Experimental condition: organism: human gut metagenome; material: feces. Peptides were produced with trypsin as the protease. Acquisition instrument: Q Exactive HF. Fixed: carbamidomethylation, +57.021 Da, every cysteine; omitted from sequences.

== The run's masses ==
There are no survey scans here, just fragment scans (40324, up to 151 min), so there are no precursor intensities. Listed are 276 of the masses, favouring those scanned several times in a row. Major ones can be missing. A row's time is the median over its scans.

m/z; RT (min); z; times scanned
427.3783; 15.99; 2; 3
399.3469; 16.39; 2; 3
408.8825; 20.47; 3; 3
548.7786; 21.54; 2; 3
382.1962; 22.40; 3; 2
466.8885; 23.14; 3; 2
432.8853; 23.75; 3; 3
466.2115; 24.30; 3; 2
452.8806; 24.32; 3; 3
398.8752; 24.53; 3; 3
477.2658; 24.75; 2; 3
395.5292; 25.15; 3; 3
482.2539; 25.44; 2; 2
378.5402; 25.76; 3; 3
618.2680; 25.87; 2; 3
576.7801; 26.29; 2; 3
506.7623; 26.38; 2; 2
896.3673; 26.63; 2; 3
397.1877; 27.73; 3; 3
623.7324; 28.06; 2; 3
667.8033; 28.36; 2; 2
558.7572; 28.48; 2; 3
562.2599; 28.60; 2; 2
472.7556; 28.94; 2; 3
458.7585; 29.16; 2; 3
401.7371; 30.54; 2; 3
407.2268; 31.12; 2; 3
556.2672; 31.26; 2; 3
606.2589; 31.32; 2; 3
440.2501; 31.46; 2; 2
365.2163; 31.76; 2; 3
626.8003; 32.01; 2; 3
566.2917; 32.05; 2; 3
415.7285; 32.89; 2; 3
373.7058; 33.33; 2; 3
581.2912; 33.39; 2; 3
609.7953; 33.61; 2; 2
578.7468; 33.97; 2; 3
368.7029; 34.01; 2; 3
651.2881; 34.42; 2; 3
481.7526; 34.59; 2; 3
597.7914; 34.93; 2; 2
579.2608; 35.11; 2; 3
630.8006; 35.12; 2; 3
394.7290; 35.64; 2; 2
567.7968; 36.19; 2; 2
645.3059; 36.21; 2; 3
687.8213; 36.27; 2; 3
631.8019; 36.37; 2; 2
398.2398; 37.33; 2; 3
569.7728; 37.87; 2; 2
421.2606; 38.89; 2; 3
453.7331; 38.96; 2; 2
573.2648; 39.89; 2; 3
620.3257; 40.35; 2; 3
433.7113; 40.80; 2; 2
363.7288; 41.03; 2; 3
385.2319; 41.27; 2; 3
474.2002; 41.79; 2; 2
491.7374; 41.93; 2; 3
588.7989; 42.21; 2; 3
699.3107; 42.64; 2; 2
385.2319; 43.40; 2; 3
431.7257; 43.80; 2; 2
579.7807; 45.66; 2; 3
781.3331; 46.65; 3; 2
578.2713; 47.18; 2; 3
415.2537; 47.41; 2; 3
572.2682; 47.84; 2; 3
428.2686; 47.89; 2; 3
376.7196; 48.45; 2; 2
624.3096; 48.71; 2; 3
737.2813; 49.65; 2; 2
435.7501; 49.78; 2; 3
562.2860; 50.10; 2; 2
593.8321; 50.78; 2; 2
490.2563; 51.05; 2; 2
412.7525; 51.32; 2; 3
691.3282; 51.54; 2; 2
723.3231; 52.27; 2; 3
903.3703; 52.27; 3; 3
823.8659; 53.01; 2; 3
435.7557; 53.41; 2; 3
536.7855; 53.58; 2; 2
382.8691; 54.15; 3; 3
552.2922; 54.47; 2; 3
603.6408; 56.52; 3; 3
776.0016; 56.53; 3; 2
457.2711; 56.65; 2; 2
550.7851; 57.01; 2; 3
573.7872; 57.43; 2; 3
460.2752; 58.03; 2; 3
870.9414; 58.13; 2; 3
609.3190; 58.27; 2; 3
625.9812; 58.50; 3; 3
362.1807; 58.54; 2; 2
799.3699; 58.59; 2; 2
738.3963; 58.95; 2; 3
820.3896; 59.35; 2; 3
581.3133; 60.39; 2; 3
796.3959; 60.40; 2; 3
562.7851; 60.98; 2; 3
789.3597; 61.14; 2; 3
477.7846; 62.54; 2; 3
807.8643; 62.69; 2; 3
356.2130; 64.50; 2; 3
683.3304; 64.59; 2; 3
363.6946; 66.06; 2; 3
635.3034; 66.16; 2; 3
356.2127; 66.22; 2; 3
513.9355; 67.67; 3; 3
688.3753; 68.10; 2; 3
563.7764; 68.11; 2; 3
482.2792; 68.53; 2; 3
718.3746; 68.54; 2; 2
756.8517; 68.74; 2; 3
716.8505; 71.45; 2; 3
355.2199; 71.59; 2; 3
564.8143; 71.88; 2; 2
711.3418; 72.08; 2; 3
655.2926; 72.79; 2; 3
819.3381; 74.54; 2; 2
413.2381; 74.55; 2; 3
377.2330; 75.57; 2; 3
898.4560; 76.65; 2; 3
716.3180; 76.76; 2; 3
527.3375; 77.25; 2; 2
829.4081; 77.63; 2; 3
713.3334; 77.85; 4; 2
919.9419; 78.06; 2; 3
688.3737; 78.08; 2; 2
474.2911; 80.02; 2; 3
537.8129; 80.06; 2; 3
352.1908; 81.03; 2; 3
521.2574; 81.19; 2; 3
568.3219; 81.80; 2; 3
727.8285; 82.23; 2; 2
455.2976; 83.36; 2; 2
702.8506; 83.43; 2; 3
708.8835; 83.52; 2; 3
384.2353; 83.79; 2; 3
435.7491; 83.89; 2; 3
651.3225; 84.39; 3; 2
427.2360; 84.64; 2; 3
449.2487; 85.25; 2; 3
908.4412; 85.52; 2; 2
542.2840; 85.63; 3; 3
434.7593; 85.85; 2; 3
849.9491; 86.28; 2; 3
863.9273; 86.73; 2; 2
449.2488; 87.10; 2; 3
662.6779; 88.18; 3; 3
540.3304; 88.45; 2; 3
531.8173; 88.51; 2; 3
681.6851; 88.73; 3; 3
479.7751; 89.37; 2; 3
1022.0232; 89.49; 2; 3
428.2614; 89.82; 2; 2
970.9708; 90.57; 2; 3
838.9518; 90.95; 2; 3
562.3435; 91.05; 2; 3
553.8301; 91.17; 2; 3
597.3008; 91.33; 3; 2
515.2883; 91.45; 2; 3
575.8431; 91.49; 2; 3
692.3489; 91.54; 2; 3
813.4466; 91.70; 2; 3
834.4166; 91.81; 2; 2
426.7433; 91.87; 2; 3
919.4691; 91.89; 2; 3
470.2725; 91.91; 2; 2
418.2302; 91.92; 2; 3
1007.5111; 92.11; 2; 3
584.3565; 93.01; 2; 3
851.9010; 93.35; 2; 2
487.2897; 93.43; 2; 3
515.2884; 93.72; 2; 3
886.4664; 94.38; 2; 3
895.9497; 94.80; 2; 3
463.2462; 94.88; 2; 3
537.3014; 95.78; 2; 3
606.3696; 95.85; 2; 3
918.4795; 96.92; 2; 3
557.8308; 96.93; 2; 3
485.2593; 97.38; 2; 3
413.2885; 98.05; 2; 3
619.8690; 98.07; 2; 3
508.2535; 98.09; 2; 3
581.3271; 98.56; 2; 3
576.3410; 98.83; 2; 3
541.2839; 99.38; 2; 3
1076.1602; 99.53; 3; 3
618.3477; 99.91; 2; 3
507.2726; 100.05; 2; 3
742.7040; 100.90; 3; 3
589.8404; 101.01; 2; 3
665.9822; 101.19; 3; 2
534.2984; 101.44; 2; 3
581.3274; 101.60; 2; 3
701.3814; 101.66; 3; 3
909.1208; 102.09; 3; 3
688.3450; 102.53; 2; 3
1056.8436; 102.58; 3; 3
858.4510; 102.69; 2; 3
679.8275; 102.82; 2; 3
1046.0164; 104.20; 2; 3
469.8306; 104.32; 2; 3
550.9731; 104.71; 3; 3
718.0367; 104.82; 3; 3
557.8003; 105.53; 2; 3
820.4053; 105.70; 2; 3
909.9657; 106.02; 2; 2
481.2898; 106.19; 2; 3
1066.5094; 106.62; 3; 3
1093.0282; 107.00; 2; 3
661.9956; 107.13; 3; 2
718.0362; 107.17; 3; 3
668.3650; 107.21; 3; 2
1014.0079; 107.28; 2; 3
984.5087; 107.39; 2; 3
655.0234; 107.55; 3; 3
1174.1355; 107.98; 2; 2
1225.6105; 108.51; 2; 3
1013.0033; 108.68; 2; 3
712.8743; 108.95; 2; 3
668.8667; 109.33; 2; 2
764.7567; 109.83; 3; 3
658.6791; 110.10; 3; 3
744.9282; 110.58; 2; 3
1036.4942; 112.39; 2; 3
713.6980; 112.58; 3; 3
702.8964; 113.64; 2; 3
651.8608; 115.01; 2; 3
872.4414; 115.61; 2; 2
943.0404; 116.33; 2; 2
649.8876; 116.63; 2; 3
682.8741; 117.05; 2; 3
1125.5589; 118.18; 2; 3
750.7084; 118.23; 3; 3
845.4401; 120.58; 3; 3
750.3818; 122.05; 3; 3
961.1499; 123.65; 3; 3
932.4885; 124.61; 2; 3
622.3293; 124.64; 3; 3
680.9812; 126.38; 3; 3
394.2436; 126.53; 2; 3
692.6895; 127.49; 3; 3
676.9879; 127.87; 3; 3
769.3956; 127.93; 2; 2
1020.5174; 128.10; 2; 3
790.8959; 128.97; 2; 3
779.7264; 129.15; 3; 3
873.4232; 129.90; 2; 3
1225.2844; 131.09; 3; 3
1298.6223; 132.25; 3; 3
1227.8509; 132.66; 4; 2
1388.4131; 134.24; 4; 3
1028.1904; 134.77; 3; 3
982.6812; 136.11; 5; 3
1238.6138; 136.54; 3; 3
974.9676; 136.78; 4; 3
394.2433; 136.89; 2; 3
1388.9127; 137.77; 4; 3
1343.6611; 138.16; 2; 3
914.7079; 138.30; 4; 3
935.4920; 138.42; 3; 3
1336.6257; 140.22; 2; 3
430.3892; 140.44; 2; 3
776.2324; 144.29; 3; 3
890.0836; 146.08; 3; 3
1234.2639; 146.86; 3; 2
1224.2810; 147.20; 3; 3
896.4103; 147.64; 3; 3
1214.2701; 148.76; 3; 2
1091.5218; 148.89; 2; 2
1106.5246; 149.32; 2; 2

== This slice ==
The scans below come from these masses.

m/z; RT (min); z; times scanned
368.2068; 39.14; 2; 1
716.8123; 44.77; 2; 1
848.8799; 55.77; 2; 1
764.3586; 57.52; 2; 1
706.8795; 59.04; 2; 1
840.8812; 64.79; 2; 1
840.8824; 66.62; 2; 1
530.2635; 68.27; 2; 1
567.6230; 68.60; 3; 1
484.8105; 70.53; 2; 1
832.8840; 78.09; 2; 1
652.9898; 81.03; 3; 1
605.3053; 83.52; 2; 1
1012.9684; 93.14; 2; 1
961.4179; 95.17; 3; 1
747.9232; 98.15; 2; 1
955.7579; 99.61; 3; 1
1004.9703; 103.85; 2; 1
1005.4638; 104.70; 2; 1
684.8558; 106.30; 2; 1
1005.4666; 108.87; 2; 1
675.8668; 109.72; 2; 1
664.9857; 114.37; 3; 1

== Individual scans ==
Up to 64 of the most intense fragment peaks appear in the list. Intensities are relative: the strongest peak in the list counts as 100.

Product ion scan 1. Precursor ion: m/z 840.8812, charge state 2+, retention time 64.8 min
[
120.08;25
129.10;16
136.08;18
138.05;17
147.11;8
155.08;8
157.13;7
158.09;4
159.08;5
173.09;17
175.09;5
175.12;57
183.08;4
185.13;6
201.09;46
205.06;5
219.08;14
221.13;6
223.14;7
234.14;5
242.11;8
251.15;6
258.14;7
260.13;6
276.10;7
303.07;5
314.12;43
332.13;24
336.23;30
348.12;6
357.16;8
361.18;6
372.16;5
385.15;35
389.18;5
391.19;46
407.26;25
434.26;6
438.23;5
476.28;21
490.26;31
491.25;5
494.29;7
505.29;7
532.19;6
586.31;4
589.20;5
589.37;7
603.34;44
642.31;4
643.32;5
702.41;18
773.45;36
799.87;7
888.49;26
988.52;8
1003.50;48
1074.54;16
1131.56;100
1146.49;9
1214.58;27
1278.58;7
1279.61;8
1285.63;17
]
Ions assigned:
mz,ion
175.12,y1 +R
391.19,y3 +TD
490.26,y4 +V
603.34,y5 +L
702.41,y6 +V
773.45,y7 +A
888.49,y8 +D
1003.50,y9 +D
1074.54,y10 +A
1131.56,y11 +G
1278.58,y12 +M[+15.9949]
201.09,b2 +EA
332.13,b3 +M
158.09,y1-NH3
1214.58,y12-CH4SO
1285.63,y13-CH4SO
183.08,b2-H2O
314.12,b3-H2O
385.15,b4-H2O
532.19,b5-H2O
589.20,b6-H2O
173.09,a2
205.06,int M[+15.9949]G
219.08,int AM[+15.9949]
276.10,int AM[+15.9949]G
491.25,y4 13C
Candidate sequences:
1. EAMAM[+15.9949]GADDAVLVTDR	confident, 99%

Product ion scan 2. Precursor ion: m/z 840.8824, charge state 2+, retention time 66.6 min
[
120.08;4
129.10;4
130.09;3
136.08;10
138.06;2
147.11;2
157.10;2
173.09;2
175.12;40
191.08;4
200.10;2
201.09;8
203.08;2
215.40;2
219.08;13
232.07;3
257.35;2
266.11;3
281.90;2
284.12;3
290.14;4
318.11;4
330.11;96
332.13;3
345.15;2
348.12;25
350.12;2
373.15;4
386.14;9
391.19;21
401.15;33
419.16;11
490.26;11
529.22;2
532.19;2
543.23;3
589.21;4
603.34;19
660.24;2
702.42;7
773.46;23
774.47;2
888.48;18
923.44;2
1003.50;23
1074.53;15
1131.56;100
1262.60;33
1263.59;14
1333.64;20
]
Same precursor as scan 1, but 2 min later. A modification may sit on another residue here, which would move the fragments between the two sites. Recurring here: scan 1's y4, y5, y6, y7, y8, y9, y10 and y11.
Ions assigned:
mz,ion
175.12,y1 +R
290.14,y2 +D
391.19,y3 +T
490.26,y4 +V
603.34,y5 +L
702.42,y6 +V
773.46,y7 +A
888.48,y8 +D
1003.50,y9 +D
1074.53,y10 +A
1131.56,y11 +G
1262.60,y12 +M
1333.64,y13 +A
201.09,b2 +EA
348.12,b3 +M[+15.9949]
419.16,b4 +A
284.12,b3-CH4SO
330.11,b3-H2O
401.15,b4-H2O
532.19,b5-H2O
543.23,b6-CH4SO
589.21,b6-H2O
660.24,b7-H2O
173.09,a2
191.08,int AM[+15.9949]-CO
203.08,int AM
219.08,int AM[+15.9949]
350.12,int M[+15.9949]AM
774.47,y7 13C
1263.59,y12 13C
Candidate sequences:
1. EAM[+15.9949]AMGADDAVLVTDR	confident, 99%

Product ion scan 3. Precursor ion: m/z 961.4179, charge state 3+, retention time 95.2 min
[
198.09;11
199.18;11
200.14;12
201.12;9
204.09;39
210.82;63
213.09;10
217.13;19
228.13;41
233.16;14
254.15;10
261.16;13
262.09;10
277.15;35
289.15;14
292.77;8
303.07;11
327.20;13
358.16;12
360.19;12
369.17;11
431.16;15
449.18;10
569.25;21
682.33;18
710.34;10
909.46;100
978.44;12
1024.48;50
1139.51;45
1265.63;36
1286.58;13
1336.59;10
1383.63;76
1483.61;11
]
Ions assigned:
mz,ion
569.25,y4
682.33,y5 +I
909.46,y8 +GAV
1024.48,y9 +N[+0.9840]
1139.51,y10 +D
1286.58,y11 +F
1383.63,y12 +P
198.09,b2-H2O
228.13,int GAV
254.15,int GVP
449.18,int SM[+15.9949]VD
Candidate sequences:
1. QSYSM[+15.9949]VDDTHYGVPFDN[+0.9840]GAVIACYR	fairly confident, 85%

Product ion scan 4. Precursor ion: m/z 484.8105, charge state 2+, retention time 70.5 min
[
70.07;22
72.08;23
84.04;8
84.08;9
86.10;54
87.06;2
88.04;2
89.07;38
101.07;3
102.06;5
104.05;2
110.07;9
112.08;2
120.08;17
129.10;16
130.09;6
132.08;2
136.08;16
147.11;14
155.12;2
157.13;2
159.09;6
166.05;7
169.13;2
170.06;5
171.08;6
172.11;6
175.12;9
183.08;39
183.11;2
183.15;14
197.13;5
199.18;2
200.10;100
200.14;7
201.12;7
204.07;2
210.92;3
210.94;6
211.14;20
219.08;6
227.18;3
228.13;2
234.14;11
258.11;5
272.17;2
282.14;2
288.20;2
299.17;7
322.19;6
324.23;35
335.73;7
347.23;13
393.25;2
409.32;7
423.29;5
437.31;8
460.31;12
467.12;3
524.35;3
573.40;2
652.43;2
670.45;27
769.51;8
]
Ions assigned:
mz,ion
147.11,y1 +K
234.14,y2 +S
347.23,y3 +L
460.31,y4 +L
573.40,y5 +I
670.45,y6 +P
335.73,y6²⁺
769.51,y7 +V
200.10,b2 +AQ
299.17,b3 +V
129.10,y1-H2O
130.09,y1-NH3
183.08,b2-NH3
282.14,b3-NH3
172.11,a2
169.13,int VP-CO
183.11,int LS-H2O
183.15,int PI-CO
197.13,int VP
199.18,int IL-CO
200.14,int QV-CO
201.12,int LS
211.14,int PI
227.18,int IL
228.13,int QV
324.23,int PIL
423.29,int VPIL
437.31,int PILL
524.35,int PILLS
70.07,immonium P
72.08,immonium V
84.04,immonium Q-NH3
84.08,immonium K-NH3
86.10,immonium L/I
101.07,immonium Q
Candidate sequences:
1. AQVPILLSK	confident, 99%

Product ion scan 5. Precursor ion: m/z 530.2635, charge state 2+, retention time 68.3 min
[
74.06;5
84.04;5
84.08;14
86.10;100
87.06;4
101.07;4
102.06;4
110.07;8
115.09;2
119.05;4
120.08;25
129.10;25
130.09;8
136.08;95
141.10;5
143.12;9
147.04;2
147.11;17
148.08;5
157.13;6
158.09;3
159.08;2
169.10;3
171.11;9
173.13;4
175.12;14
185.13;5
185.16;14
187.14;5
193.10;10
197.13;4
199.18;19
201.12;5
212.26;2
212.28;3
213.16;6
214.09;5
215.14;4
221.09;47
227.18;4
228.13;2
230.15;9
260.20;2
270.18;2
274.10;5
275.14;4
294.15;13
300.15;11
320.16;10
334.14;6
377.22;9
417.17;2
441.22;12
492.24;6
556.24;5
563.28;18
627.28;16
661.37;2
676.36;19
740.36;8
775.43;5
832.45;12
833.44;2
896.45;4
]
Ions assigned:
mz,ion
147.11,y1 +K
294.15,y2 +M[+15.9949]
441.22,y3 +F
556.24,y4 +D
627.28,y5 +A
740.36,y6 +I
896.45,y8 +GV
221.09,b2 +YG
320.16,b3 +V
129.10,y1-H2O
130.09,y1-NH3
230.15,y2-CH4SO
377.22,y3-CH4SO
492.24,y4-CH4SO
563.28,y5-CH4SO
676.36,y6-CH4SO
775.43,y7-CH4SO
832.45,y8-CH4SO
193.10,a2
157.13,int IA-CO
185.13,int IA
185.16,int VI-CO
213.16,int VI
270.18,int GVI
300.15,int IAD
334.14,int ADF
84.08,immonium K-NH3
86.10,immonium L/I
120.08,immonium F
136.08,immonium Y
833.44,y8-CH4SO 13C
Candidate sequences:
1. YGVIADFM[+15.9949]K	confident, 99%

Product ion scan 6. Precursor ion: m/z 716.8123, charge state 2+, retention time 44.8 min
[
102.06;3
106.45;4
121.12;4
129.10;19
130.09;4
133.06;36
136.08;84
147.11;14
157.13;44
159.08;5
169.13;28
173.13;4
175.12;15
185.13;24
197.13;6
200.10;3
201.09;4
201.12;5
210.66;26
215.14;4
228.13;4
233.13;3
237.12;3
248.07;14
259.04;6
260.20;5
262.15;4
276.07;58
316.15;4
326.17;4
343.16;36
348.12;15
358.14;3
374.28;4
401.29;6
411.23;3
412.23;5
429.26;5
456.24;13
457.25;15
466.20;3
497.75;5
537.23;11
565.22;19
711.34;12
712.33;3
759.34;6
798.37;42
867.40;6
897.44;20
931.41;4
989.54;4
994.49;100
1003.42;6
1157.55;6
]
Ions assigned:
mz,ion
175.12,y1 +R
262.15,y2 +S
711.34,y6
798.37,y7 +S
897.44,y8 +V
994.49,y9 +P
497.75,y9²⁺
1157.55,y10 +Y
276.07,b2 +DC
248.07,a2
169.13,int PV-CO
197.13,int PV
136.08,immonium Y
Candidate sequences:
1. DCYPVSGQTYSR	confident, 99%

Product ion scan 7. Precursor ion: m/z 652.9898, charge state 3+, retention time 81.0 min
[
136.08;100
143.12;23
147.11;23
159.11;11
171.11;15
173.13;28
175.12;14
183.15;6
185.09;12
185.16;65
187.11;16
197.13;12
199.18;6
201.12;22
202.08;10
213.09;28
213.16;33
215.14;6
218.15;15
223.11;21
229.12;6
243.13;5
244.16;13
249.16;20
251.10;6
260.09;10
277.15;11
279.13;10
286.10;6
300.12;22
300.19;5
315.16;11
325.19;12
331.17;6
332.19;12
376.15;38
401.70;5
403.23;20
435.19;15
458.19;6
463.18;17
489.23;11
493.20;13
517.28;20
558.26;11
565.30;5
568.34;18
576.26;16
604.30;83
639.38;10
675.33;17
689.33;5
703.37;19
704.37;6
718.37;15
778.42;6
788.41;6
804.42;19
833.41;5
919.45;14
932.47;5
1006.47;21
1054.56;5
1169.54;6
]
Ions assigned: none
Candidate sequences: no confident match

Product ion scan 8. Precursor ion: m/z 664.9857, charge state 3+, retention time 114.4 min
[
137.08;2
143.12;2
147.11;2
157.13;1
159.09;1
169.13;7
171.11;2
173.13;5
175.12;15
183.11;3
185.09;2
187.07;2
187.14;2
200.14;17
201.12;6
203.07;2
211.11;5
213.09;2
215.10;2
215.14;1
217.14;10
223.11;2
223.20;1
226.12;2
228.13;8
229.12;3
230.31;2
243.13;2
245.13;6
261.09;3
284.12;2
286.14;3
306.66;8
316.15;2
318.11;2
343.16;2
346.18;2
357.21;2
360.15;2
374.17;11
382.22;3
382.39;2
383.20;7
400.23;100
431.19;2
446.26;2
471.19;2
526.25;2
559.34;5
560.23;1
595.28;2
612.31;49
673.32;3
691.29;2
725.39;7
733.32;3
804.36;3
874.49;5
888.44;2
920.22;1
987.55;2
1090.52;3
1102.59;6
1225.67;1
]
Ions assigned:
mz,ion
175.12,y1 +R
400.23,y3 +PQ
612.31,y5 +PD
306.66,y5²⁺
725.39,y6 +I
1090.52,y9 +DSY
245.13,b2 +IM
374.17,b3 +E
733.32,b6 +LMD
804.36,b7 +A
382.22,y3-H2O
383.20,y3-NH3
217.14,a2
346.18,a3
143.12,int AV-CO
171.11,int AV
185.09,int PD-CO
187.07,int DA
203.07,int DS
213.09,int PD
215.10,int VD
215.14,int EL-CO
226.12,int PQ
243.13,int EL
261.09,int ME
286.14,int DAV
318.11,int MDA
360.15,int LMD
431.19,int LMDA
Candidate sequences:
1. IMELMDAVDSYIPDPQR	confident, 99%

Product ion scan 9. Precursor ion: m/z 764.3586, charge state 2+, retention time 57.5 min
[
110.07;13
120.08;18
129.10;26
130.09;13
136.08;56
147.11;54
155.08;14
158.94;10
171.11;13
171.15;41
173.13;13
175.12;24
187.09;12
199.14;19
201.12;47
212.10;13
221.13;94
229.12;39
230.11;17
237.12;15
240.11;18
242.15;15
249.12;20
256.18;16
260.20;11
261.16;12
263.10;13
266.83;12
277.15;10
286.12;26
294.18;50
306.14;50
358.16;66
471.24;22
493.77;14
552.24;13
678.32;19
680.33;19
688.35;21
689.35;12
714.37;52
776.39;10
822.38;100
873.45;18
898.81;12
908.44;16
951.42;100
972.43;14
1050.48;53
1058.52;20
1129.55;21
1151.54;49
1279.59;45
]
Ions assigned:
mz,ion
175.12,y1 +R
678.32,y6
822.38,y8 +GS
951.42,y9 +E
1050.48,y10 +V
1151.54,y11 +T
1279.59,y13 +GA
249.12,b2 +TF
306.14,b3 +G
221.13,a2
212.10,int GAT-H2O
230.11,int GAT
120.08,immonium F
Candidate sequences:
1. TFGATVEGSPSMSTR	confident, 99%

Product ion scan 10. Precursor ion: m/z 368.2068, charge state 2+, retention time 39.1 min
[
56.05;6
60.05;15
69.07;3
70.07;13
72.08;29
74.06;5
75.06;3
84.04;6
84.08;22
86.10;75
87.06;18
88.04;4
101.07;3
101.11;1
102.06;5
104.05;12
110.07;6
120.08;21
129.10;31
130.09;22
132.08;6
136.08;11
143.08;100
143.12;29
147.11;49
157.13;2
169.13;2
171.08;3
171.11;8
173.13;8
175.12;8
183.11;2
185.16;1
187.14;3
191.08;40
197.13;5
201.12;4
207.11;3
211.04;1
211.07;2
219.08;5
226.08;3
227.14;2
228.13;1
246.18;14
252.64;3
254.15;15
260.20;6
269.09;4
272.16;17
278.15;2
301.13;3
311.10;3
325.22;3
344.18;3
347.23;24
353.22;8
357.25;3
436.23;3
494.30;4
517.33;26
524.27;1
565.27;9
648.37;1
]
Ions assigned:
mz,ion
147.11,y1 +K
246.18,y2 +V
347.23,y3 +T
517.33,y5 +GI
219.08,b2 +SM
129.10,y1-H2O
130.09,y1-NH3
60.05,a1
191.08,a2
143.12,int GI-CO
171.11,int GI
173.13,int TV-CO
183.11,int TV-H2O
201.12,int TV
254.15,int GIT-H2O
272.16,int GIT
72.08,immonium V
74.06,immonium T
84.08,immonium K-NH3
86.10,immonium L/I
101.11,immonium K
104.05,immonium M
Candidate sequences:
1. SMGITVK	fairly confident, 90%

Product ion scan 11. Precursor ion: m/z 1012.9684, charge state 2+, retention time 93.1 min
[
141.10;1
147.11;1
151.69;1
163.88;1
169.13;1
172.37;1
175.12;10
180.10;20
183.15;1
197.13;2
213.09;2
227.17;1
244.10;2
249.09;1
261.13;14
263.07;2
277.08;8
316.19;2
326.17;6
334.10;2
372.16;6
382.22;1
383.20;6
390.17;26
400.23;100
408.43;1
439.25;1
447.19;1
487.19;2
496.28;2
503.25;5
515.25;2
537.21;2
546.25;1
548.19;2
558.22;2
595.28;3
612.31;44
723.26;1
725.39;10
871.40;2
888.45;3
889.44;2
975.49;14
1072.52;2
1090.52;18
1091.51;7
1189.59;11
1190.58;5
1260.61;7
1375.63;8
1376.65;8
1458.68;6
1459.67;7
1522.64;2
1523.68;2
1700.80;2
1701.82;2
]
Against scan 8, this peptide measures about 31.99 Da heavier. The peaks in common include scan 8's y1, y3, y5, y6 and y9.
Ions assigned:
mz,ion
175.12,y1 +R
400.23,y3 +PQ
515.25,y4 +D
612.31,y5 +P
725.39,y6 +I
888.45,y7 +Y
975.49,y8 +S
1090.52,y9 +D
1189.59,y10 +V
595.28,y10²⁺
1260.61,y11 +A
1375.63,y12 +D
1522.64,y13 +M[+15.9949]
261.13,b2 +IM[+15.9949]
390.17,b3 +E
503.25,b4 +L
382.22,y3-H2O
383.20,y3-NH3
871.40,y7-NH3
1072.52,y9-H2O
1458.68,y13-CH4SO
1700.80,y15-CH4SO
197.13,b2-CH4SO
326.17,b3-CH4SO
372.16,b3-H2O
439.25,b4-CH4SO
213.09,int PD
249.09,int M[+15.9949]E-CO
263.07,int M[+15.9949]D
277.08,int M[+15.9949]E
334.10,int M[+15.9949]DA
447.19,int LM[+15.9949]DA
537.21,int M[+15.9949]ELM[+15.9949]
889.44,y7 13C
1091.51,y9 13C
1190.58,y10 13C
1376.65,y12 13C
1459.67,y13-CH4SO 13C
1701.82,y15-CH4SO 13C
Candidate sequences:
1. IM[+15.9949]ELM[+15.9949]DAVDSYIPDPQR	confident, 99%

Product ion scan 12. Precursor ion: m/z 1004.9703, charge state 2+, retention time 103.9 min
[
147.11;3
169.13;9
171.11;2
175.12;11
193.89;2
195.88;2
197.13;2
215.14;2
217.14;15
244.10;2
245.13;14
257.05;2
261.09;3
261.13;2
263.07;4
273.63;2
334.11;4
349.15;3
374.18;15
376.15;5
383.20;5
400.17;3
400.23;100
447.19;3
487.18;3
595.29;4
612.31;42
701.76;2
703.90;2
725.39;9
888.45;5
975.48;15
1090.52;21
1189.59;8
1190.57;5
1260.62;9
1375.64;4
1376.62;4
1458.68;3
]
Compared with scan 11, the neutral mass is about 16.00 Da lighter. Recurring here: scan 11's y6, y7, y8, y9, y10, y10²⁺, y11 and y12. Moved by the same mass: scan 11's b2 to 245.13, b3 to 374.18.
Ions assigned:
mz,ion
175.12,y1 +R
400.23,y3 +PQ
612.31,y5 +PD
725.39,y6 +I
888.45,y7 +Y
975.48,y8 +S
1090.52,y9 +D
1189.59,y10 +V
595.29,y10²⁺
1260.62,y11 +A
1375.64,y12 +D
245.13,b2 +IM
374.18,b3 +E
383.20,y3-NH3
1458.68,y13-CH4SO
217.14,a2
171.11,int AV
261.09,int ME
261.13,int LM[+15.9949]
263.07,int M[+15.9949]D
334.11,int M[+15.9949]DA
376.15,int LM[+15.9949]D
447.19,int LM[+15.9949]DA
1376.62,y12 13C
Candidate sequences:
1. IMELM[+15.9949]DAVDSYIPDPQR	confident, 98%

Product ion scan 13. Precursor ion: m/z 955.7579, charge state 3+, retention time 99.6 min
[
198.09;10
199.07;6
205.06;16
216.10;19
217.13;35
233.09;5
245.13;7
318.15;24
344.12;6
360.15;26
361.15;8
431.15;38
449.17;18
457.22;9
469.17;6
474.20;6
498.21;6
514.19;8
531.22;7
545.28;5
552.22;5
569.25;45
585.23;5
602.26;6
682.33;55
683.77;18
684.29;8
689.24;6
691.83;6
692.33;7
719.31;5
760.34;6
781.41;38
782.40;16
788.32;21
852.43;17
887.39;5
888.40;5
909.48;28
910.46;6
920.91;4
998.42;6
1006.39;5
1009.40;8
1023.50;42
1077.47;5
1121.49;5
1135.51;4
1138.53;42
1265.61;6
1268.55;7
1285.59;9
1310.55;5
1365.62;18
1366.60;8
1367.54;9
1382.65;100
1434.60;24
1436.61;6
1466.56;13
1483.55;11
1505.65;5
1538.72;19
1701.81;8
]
Ions assigned:
mz,ion
498.21,y3 +CYR
569.25,y4 +A
682.33,y5 +I
781.41,y6 +V
852.43,y7 +A
1023.50,y9 +NG
1138.53,y10 +D
1285.59,y11 +F
1382.65,y12 +P
691.83,y12²⁺
1538.72,y14 +GV
1701.81,y15 +Y
216.10,b2 +QS
552.22,y4-NH3
1121.49,y10-NH3
1268.55,y11-NH3
1365.62,y12-NH3
198.09,b2-H2O
199.07,b2-NH3
361.15,b3-H2O
449.17,b4-NH3
1009.40,b9-H2O
1367.54,b12-NH3
683.77,b12-H2O²⁺
1466.56,b13-NH3
998.42,b18-H2O²⁺
217.13,int PF-CO
245.13,int PF
318.15,int SMV
360.15,int PFD
457.22,int HYGV
469.17,int SYSM
474.20,int PFDN
531.22,int PFDNG
602.26,int PFDNGA
692.33,y12²⁺ 13C
782.40,y6 13C
1366.60,y12-NH3 13C
Candidate sequences:
1. QSYSMVDDTHYGVPFDNGAVIACYR	confident, 99%

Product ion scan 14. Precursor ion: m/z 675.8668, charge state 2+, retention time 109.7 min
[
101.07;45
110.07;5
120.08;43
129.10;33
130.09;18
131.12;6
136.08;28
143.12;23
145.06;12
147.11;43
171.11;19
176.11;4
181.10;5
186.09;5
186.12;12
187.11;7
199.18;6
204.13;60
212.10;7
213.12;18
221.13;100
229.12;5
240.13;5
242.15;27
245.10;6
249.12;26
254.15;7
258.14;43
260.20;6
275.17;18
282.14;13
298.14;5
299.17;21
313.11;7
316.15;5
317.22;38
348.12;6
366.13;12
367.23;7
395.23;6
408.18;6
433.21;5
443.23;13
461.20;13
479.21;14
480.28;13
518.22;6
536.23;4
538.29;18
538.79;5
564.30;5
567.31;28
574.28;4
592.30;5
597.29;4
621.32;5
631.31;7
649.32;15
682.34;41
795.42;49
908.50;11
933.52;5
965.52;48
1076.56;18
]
Ions assigned:
mz,ion
147.11,y1 +K
204.13,y2 +G
317.22,y3 +I
480.28,y4 +Y
567.31,y5 +S
682.34,y6 +D
795.42,y7 +I
908.50,y8 +I
965.52,y9 +G
145.06,b2 +SG
258.14,b3 +L
443.23,b5 +QG
129.10,y1-H2O
130.09,y1-NH3
186.12,y2-H2O
187.11,y2-NH3
1076.56,y10-NH3
538.79,y10-NH3²⁺
240.13,b3-H2O
143.12,int GL-CO
171.11,int GL
186.09,int QG
229.12,int ID
242.15,int LQ
298.14,int IDS-H2O
299.17,int GLQ
316.15,int IDS
348.12,int DSY-H2O
366.13,int DSY
479.21,int IDSY
101.07,immonium Q
136.08,immonium Y
Candidate sequences:
1. SGLQGIIDSYIGK	confident, 99%

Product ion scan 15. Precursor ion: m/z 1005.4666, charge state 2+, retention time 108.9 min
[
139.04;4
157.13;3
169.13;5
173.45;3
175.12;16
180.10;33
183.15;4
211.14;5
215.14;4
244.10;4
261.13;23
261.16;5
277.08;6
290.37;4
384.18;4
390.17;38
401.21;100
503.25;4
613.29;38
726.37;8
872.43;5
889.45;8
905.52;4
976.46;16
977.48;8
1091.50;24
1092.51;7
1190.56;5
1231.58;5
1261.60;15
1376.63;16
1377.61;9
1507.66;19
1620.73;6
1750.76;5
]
Relative to scan 12, this peptide measures about 0.99 Da heavier. The peaks in common include scan 12's y1. Shifted by that mass: scan 12's y3 to 401.21, y5 to 613.29, y6 to 726.37, y9 to 1091.50, y10 to 1190.56.
Ions assigned:
mz,ion
175.12,y1 +R
401.21,y3 +PQ[+0.9840]
613.29,y5 +PD
726.37,y6 +I
1091.50,y9 +DSY
1190.56,y10 +V
1261.60,y11 +A
1376.63,y12 +D
1507.66,y13 +M
1620.73,y14 +L
261.13,b2 +IM[+15.9949]
390.17,b3 +E
503.25,b4 +L
384.18,y3-NH3
183.15,int IP-CO
211.14,int IP
277.08,int M[+15.9949]E
1092.51,y9 13C
1377.61,y12 13C
Candidate sequences:
1. IM[+15.9949]ELMDAVDSYIPDPQ[+0.9840]R	confident, 98%

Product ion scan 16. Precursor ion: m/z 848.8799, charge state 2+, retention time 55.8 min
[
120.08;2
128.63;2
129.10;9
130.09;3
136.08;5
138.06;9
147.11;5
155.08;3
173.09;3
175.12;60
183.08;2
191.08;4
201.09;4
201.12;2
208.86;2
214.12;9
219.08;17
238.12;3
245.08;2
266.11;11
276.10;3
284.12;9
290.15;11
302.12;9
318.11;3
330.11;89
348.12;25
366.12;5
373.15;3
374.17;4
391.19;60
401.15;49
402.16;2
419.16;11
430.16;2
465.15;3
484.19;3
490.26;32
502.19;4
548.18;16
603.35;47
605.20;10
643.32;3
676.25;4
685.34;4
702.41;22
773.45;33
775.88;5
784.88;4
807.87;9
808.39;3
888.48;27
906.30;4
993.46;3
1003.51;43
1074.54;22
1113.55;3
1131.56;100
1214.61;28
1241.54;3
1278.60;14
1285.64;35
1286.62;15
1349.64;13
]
Relative to scan 2, the neutral mass is about 16.00 Da heavier. Recurring here: that scan's y4, y5, y6, y7, y8, y9, y10 and y11. Shifted by that mass: scan 2's y12 to 1278.60, y13 to 1349.64.
Ions assigned:
mz,ion
175.12,y1 +R
290.15,y2 +D
391.19,y3 +T
490.26,y4 +V
603.35,y5 +L
702.41,y6 +V
773.45,y7 +A
888.48,y8 +D
1003.51,y9 +D
1074.54,y10 +A
1131.56,y11 +G
1278.60,y12 +M[+15.9949]
1349.64,y13 +A
201.09,b2 +EA
348.12,b3 +M[+15.9949]
419.16,b4 +A
374.17,y3-NH3
1113.55,y11-H2O
1214.61,y12-CH4SO
1285.64,y13-CH4SO
183.08,b2-H2O
284.12,b3-CH4SO
330.11,b3-H2O
401.15,b4-H2O
502.19,b5-CH4SO
605.20,b6-H2O
676.25,b7-H2O
906.30,b9-H2O
173.09,a2
191.08,int AM[+15.9949]-CO
201.12,int VT
219.08,int AM[+15.9949]
276.10,int AM[+15.9949]G
366.12,int M[+15.9949]AM[+15.9949]
Candidate sequences:
1. EAM[+15.9949]AM[+15.9949]GADDAVLVTDR	confident, 99%

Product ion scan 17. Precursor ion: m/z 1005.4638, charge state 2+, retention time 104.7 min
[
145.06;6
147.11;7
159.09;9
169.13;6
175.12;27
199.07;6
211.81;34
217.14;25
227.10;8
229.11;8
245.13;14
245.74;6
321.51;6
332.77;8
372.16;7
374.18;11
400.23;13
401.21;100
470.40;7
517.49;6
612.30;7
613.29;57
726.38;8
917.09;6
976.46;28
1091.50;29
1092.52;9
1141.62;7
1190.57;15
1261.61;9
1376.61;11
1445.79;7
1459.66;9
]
The same precursor as scan 15, but 4 min earlier. A modification may sit on another residue here, which would move the fragments between the two sites. The peaks in common include scan 15's y1, y3, y5, y6, y9, y10, y11 and y12.
Ions assigned:
mz,ion
175.12,y1 +R
401.21,y3 +PQ[+0.9840]
613.29,y5 +PD
726.38,y6 +I
976.46,y8 +SY
1091.50,y9 +D
1190.57,y10 +V
1261.61,y11 +A
1376.61,y12 +D
245.13,b2 +IM
374.18,b3 +E
1459.66,y13-CH4SO
217.14,a2
227.10,int PQ[+0.9840]
1092.52,y9 13C
Candidate sequences:
1. IMELM[+15.9949]DAVDSYIPDPQ[+0.9840]R	fairly confident, 95%

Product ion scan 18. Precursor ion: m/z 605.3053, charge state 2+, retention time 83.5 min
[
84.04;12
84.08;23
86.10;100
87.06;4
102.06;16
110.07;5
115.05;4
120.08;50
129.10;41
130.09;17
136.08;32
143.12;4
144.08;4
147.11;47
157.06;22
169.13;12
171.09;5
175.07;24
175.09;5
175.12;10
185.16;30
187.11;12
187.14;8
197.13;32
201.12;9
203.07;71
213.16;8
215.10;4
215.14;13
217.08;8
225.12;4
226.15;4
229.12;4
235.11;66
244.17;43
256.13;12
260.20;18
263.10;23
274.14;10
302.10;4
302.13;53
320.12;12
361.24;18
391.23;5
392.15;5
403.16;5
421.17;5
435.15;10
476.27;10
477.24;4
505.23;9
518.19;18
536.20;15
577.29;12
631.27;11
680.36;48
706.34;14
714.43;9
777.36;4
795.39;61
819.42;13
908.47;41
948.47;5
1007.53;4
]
Ions assigned:
mz,ion
147.11,y1 +K
260.20,y2 +I
361.24,y3 +T
476.27,y4 +D
680.36,y6 +GF
795.39,y7 +D
908.47,y8 +L
203.07,b2 +SD
302.13,b3 +V
129.10,y1-H2O
130.09,y1-NH3
175.07,a2
274.14,a3
185.16,int VL-CO
187.11,int DV-CO
187.14,int TI-CO
197.13,int TI-H2O
201.12,int LD-CO
213.16,int VL
215.10,int DV
215.14,int TI
217.08,int DT
229.12,int LD
235.11,int FD-CO
263.10,int FD
320.12,int DGF
421.17,int GFDT
435.15,int DGFD
477.24,int FDTI
84.08,immonium K-NH3
86.10,immonium L/I
120.08,immonium F
Candidate sequences:
1. SDVLDGFDTIK	confident, 99%

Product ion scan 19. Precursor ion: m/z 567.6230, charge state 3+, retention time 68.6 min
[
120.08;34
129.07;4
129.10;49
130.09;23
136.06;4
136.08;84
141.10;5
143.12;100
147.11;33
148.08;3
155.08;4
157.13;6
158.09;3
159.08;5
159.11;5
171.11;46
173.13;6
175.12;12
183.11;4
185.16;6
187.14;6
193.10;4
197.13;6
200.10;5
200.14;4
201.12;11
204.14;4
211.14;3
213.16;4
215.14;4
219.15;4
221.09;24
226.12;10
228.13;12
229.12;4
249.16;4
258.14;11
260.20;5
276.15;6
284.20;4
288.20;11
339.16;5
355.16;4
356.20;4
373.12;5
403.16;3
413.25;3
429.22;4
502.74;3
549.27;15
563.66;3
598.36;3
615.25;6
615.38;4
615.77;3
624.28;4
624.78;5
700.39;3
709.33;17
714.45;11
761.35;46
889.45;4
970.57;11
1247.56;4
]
Ions assigned:
mz,ion
147.11,y1 +K
276.15,y2 +E
549.27,y4 +CI
761.35,y6 +PD
889.45,y7 +K
1247.56,y10 +EDN
624.28,y10²⁺
709.33,y12²⁺ +GI
171.11,b2 +GI
284.20,b3 +L
129.10,y1-H2O
130.09,y1-NH3
258.14,y2-H2O
615.77,y10-NH3²⁺
143.12,a2
373.12,int PDC
403.16,int CIE
413.25,int LGIE
624.78,y10²⁺ 13C
Candidate sequences:
1. GILGIEDNKPDCIEK	confident, 99%

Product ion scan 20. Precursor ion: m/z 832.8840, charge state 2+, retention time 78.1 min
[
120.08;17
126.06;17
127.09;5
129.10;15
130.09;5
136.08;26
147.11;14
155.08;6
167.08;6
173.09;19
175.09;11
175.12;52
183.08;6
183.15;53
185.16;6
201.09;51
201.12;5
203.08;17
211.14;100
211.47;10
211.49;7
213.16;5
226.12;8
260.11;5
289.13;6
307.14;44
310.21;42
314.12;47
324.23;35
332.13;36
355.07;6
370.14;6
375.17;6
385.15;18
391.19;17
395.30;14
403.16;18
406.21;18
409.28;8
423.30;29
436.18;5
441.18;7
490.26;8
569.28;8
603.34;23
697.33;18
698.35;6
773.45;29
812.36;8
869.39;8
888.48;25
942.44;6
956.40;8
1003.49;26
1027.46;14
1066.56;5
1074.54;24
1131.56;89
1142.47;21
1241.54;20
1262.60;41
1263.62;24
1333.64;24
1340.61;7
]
Relative to scan 1, the neutral mass is about 15.99 Da lighter. Shared peaks include that scan's y3, y4, y5, y7, y8, y9, y10 and y11. Moved by the same mass: that scan's y12 to 1262.60.
Ions assigned:
mz,ion
175.12,y1 +R
391.19,y3 +TD
490.26,y4 +V
603.34,y5 +L
773.45,y7 +AV
888.48,y8 +D
1003.49,y9 +D
1074.54,y10 +A
1131.56,y11 +G
1262.60,y12 +M
1333.64,y13 +A
201.09,b2 +EA
332.13,b3 +M
403.16,b4 +A
183.08,b2-H2O
314.12,b3-H2O
385.15,b4-H2O
173.09,a2
375.17,a4
175.09,int AM-CO
185.16,int VL-CO
201.12,int VT
203.08,int AM
213.16,int VL
260.11,int AMG
1263.62,y12 13C
Candidate sequences:
1. EAMAMGADDAVLVTDR	confident, 99%

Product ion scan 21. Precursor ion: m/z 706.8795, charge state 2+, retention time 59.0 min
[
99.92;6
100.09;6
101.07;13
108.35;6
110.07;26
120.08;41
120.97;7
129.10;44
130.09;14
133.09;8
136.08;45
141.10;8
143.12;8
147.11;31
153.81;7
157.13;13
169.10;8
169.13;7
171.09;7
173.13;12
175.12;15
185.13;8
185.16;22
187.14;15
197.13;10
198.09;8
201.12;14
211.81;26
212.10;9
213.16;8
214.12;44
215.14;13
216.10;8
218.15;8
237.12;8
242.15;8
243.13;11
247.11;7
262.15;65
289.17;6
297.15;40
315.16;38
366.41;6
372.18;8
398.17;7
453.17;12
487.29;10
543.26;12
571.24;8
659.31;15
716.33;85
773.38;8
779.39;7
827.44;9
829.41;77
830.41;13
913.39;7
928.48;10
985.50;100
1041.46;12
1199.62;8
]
Ions assigned:
mz,ion
175.12,y1 +R
262.15,y2 +S
659.31,y6
716.33,y7 +G
829.41,y8 +I
928.48,y9 +V
985.50,y10 +G
1199.62,y12 +TI
214.12,b2 +VN
315.16,b3 +T
297.15,b3-H2O
185.16,int VI-CO
187.14,int TI-CO
197.13,int TI-H2O
198.09,int NT-H2O
212.10,int PN
213.16,int VI
215.14,int TI
216.10,int NT
398.17,int PNAD
830.41,y8 13C
Candidate sequences:
1. VNTIGVIGPNADSR	confident, 99%

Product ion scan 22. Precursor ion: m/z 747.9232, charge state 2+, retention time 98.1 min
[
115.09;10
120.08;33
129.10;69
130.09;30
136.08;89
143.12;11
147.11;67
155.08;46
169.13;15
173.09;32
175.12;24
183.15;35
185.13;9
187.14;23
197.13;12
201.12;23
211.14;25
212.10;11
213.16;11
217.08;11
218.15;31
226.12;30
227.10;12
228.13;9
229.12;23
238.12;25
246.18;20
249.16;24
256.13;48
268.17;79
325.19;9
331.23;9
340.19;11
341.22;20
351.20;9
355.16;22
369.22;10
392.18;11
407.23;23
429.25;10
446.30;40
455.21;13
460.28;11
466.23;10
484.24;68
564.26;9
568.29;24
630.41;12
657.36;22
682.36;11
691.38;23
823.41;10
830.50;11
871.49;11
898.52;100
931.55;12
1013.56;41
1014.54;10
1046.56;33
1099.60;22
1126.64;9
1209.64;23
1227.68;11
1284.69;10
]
Ions assigned:
mz,ion
147.11,y1 +K
218.15,y2 +A
331.23,y3 +L
460.28,y4 +E
898.52,y8
1013.56,y9 +D
1126.64,y10 +I
1227.68,y11 +T
1284.69,y12 +G
691.38,y13²⁺ +P
211.14,b2 +IP
268.17,b3 +G
369.22,b4 +T
823.41,b8
129.10,y1-H2O
130.09,y1-NH3
201.12,y2-NH3
351.20,b4-H2O
183.15,a2
341.22,a4
238.12,int PGT-H2O
256.13,int PGT
340.19,int PEL
455.21,int IDPE
484.24,int PGTID
568.29,int PELVE
1014.54,y9 13C
Candidate sequences:
1. IPGTIDPELVELAK	confident, 99%
Apparently also in the isolation window: ATLYDTAEAISLVK [z=2] - b2 173.09, y2 246.18, y4 446.30, b5 564.26, y6 630.41, y8 830.50, y9 931.55, y10 1046.56, y11 1209.64

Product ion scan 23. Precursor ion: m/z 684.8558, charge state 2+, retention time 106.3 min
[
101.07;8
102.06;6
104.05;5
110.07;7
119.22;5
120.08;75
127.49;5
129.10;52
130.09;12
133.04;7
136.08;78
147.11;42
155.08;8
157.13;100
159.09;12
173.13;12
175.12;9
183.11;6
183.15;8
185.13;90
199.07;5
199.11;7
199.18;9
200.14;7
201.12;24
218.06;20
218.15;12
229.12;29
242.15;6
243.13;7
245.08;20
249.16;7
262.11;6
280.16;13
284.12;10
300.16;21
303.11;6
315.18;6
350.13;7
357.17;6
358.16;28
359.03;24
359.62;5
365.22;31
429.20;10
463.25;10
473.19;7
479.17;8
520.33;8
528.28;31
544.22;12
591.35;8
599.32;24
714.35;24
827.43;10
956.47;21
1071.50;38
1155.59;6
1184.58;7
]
Ions assigned:
mz,ion
147.11,y1 +K
218.15,y2 +A
365.22,y3 +F
528.28,y4 +Y
599.32,y5 +A
714.35,y6 +D
827.43,y7 +L
956.47,y8 +E
1071.50,y9 +D
1184.58,y10 +I
185.13,b2 +IA
129.10,y1-H2O
130.09,y1-NH3
200.14,y2-H2O
201.12,y2-NH3
157.13,a2
229.12,int ID
243.13,int EL
245.08,int DE
300.16,int AID
350.13,int DAY
358.16,int IDE
429.20,int AIDE
473.19,int DELD
102.06,immonium E
120.08,immonium F
136.08,immonium Y
Candidate sequences:
1. IAIDELDAYFAK	confident, 99%

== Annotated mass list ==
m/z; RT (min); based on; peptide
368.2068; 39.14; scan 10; SMGITVK
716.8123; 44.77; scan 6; DCYPVSGQTYSR
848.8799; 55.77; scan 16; EAM[+15.9949]AM[+15.9949]GADDAVLVTDR
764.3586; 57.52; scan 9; TFGATVEGSPSMSTR
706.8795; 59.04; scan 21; VNTIGVIGPNADSR
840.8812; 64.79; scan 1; EAMAM[+15.9949]GADDAVLVTDR
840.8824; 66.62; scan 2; EAM[+15.9949]AMGADDAVLVTDR
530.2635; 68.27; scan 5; YGVIADFM[+15.9949]K
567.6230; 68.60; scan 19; GILGIEDNKPDCIEK
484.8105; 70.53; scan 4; AQVPILLSK
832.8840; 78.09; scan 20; EAMAMGADDAVLVTDR
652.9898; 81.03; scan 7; no label
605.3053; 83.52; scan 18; SDVLDGFDTIK
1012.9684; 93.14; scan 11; IM[+15.9949]ELM[+15.9949]DAVDSYIPDPQR
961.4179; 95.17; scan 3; QSYSM[+15.9949]VDDTHYGVPFDN[+0.9840]GAVIACYR
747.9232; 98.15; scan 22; IPGTIDPELVELAK
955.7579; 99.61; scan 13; QSYSMVDDTHYGVPFDNGAVIACYR
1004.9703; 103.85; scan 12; IMELM[+15.9949]DAVDSYIPDPQR
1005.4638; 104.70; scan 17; IMELM[+15.9949]DAVDSYIPDPQ[+0.9840]R
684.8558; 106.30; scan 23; IAIDELDAYFAK
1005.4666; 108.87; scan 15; IM[+15.9949]ELMDAVDSYIPDPQ[+0.9840]R
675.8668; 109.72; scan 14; SGLQGIIDSYIGK
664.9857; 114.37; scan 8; IMELMDAVDSYIPDPQR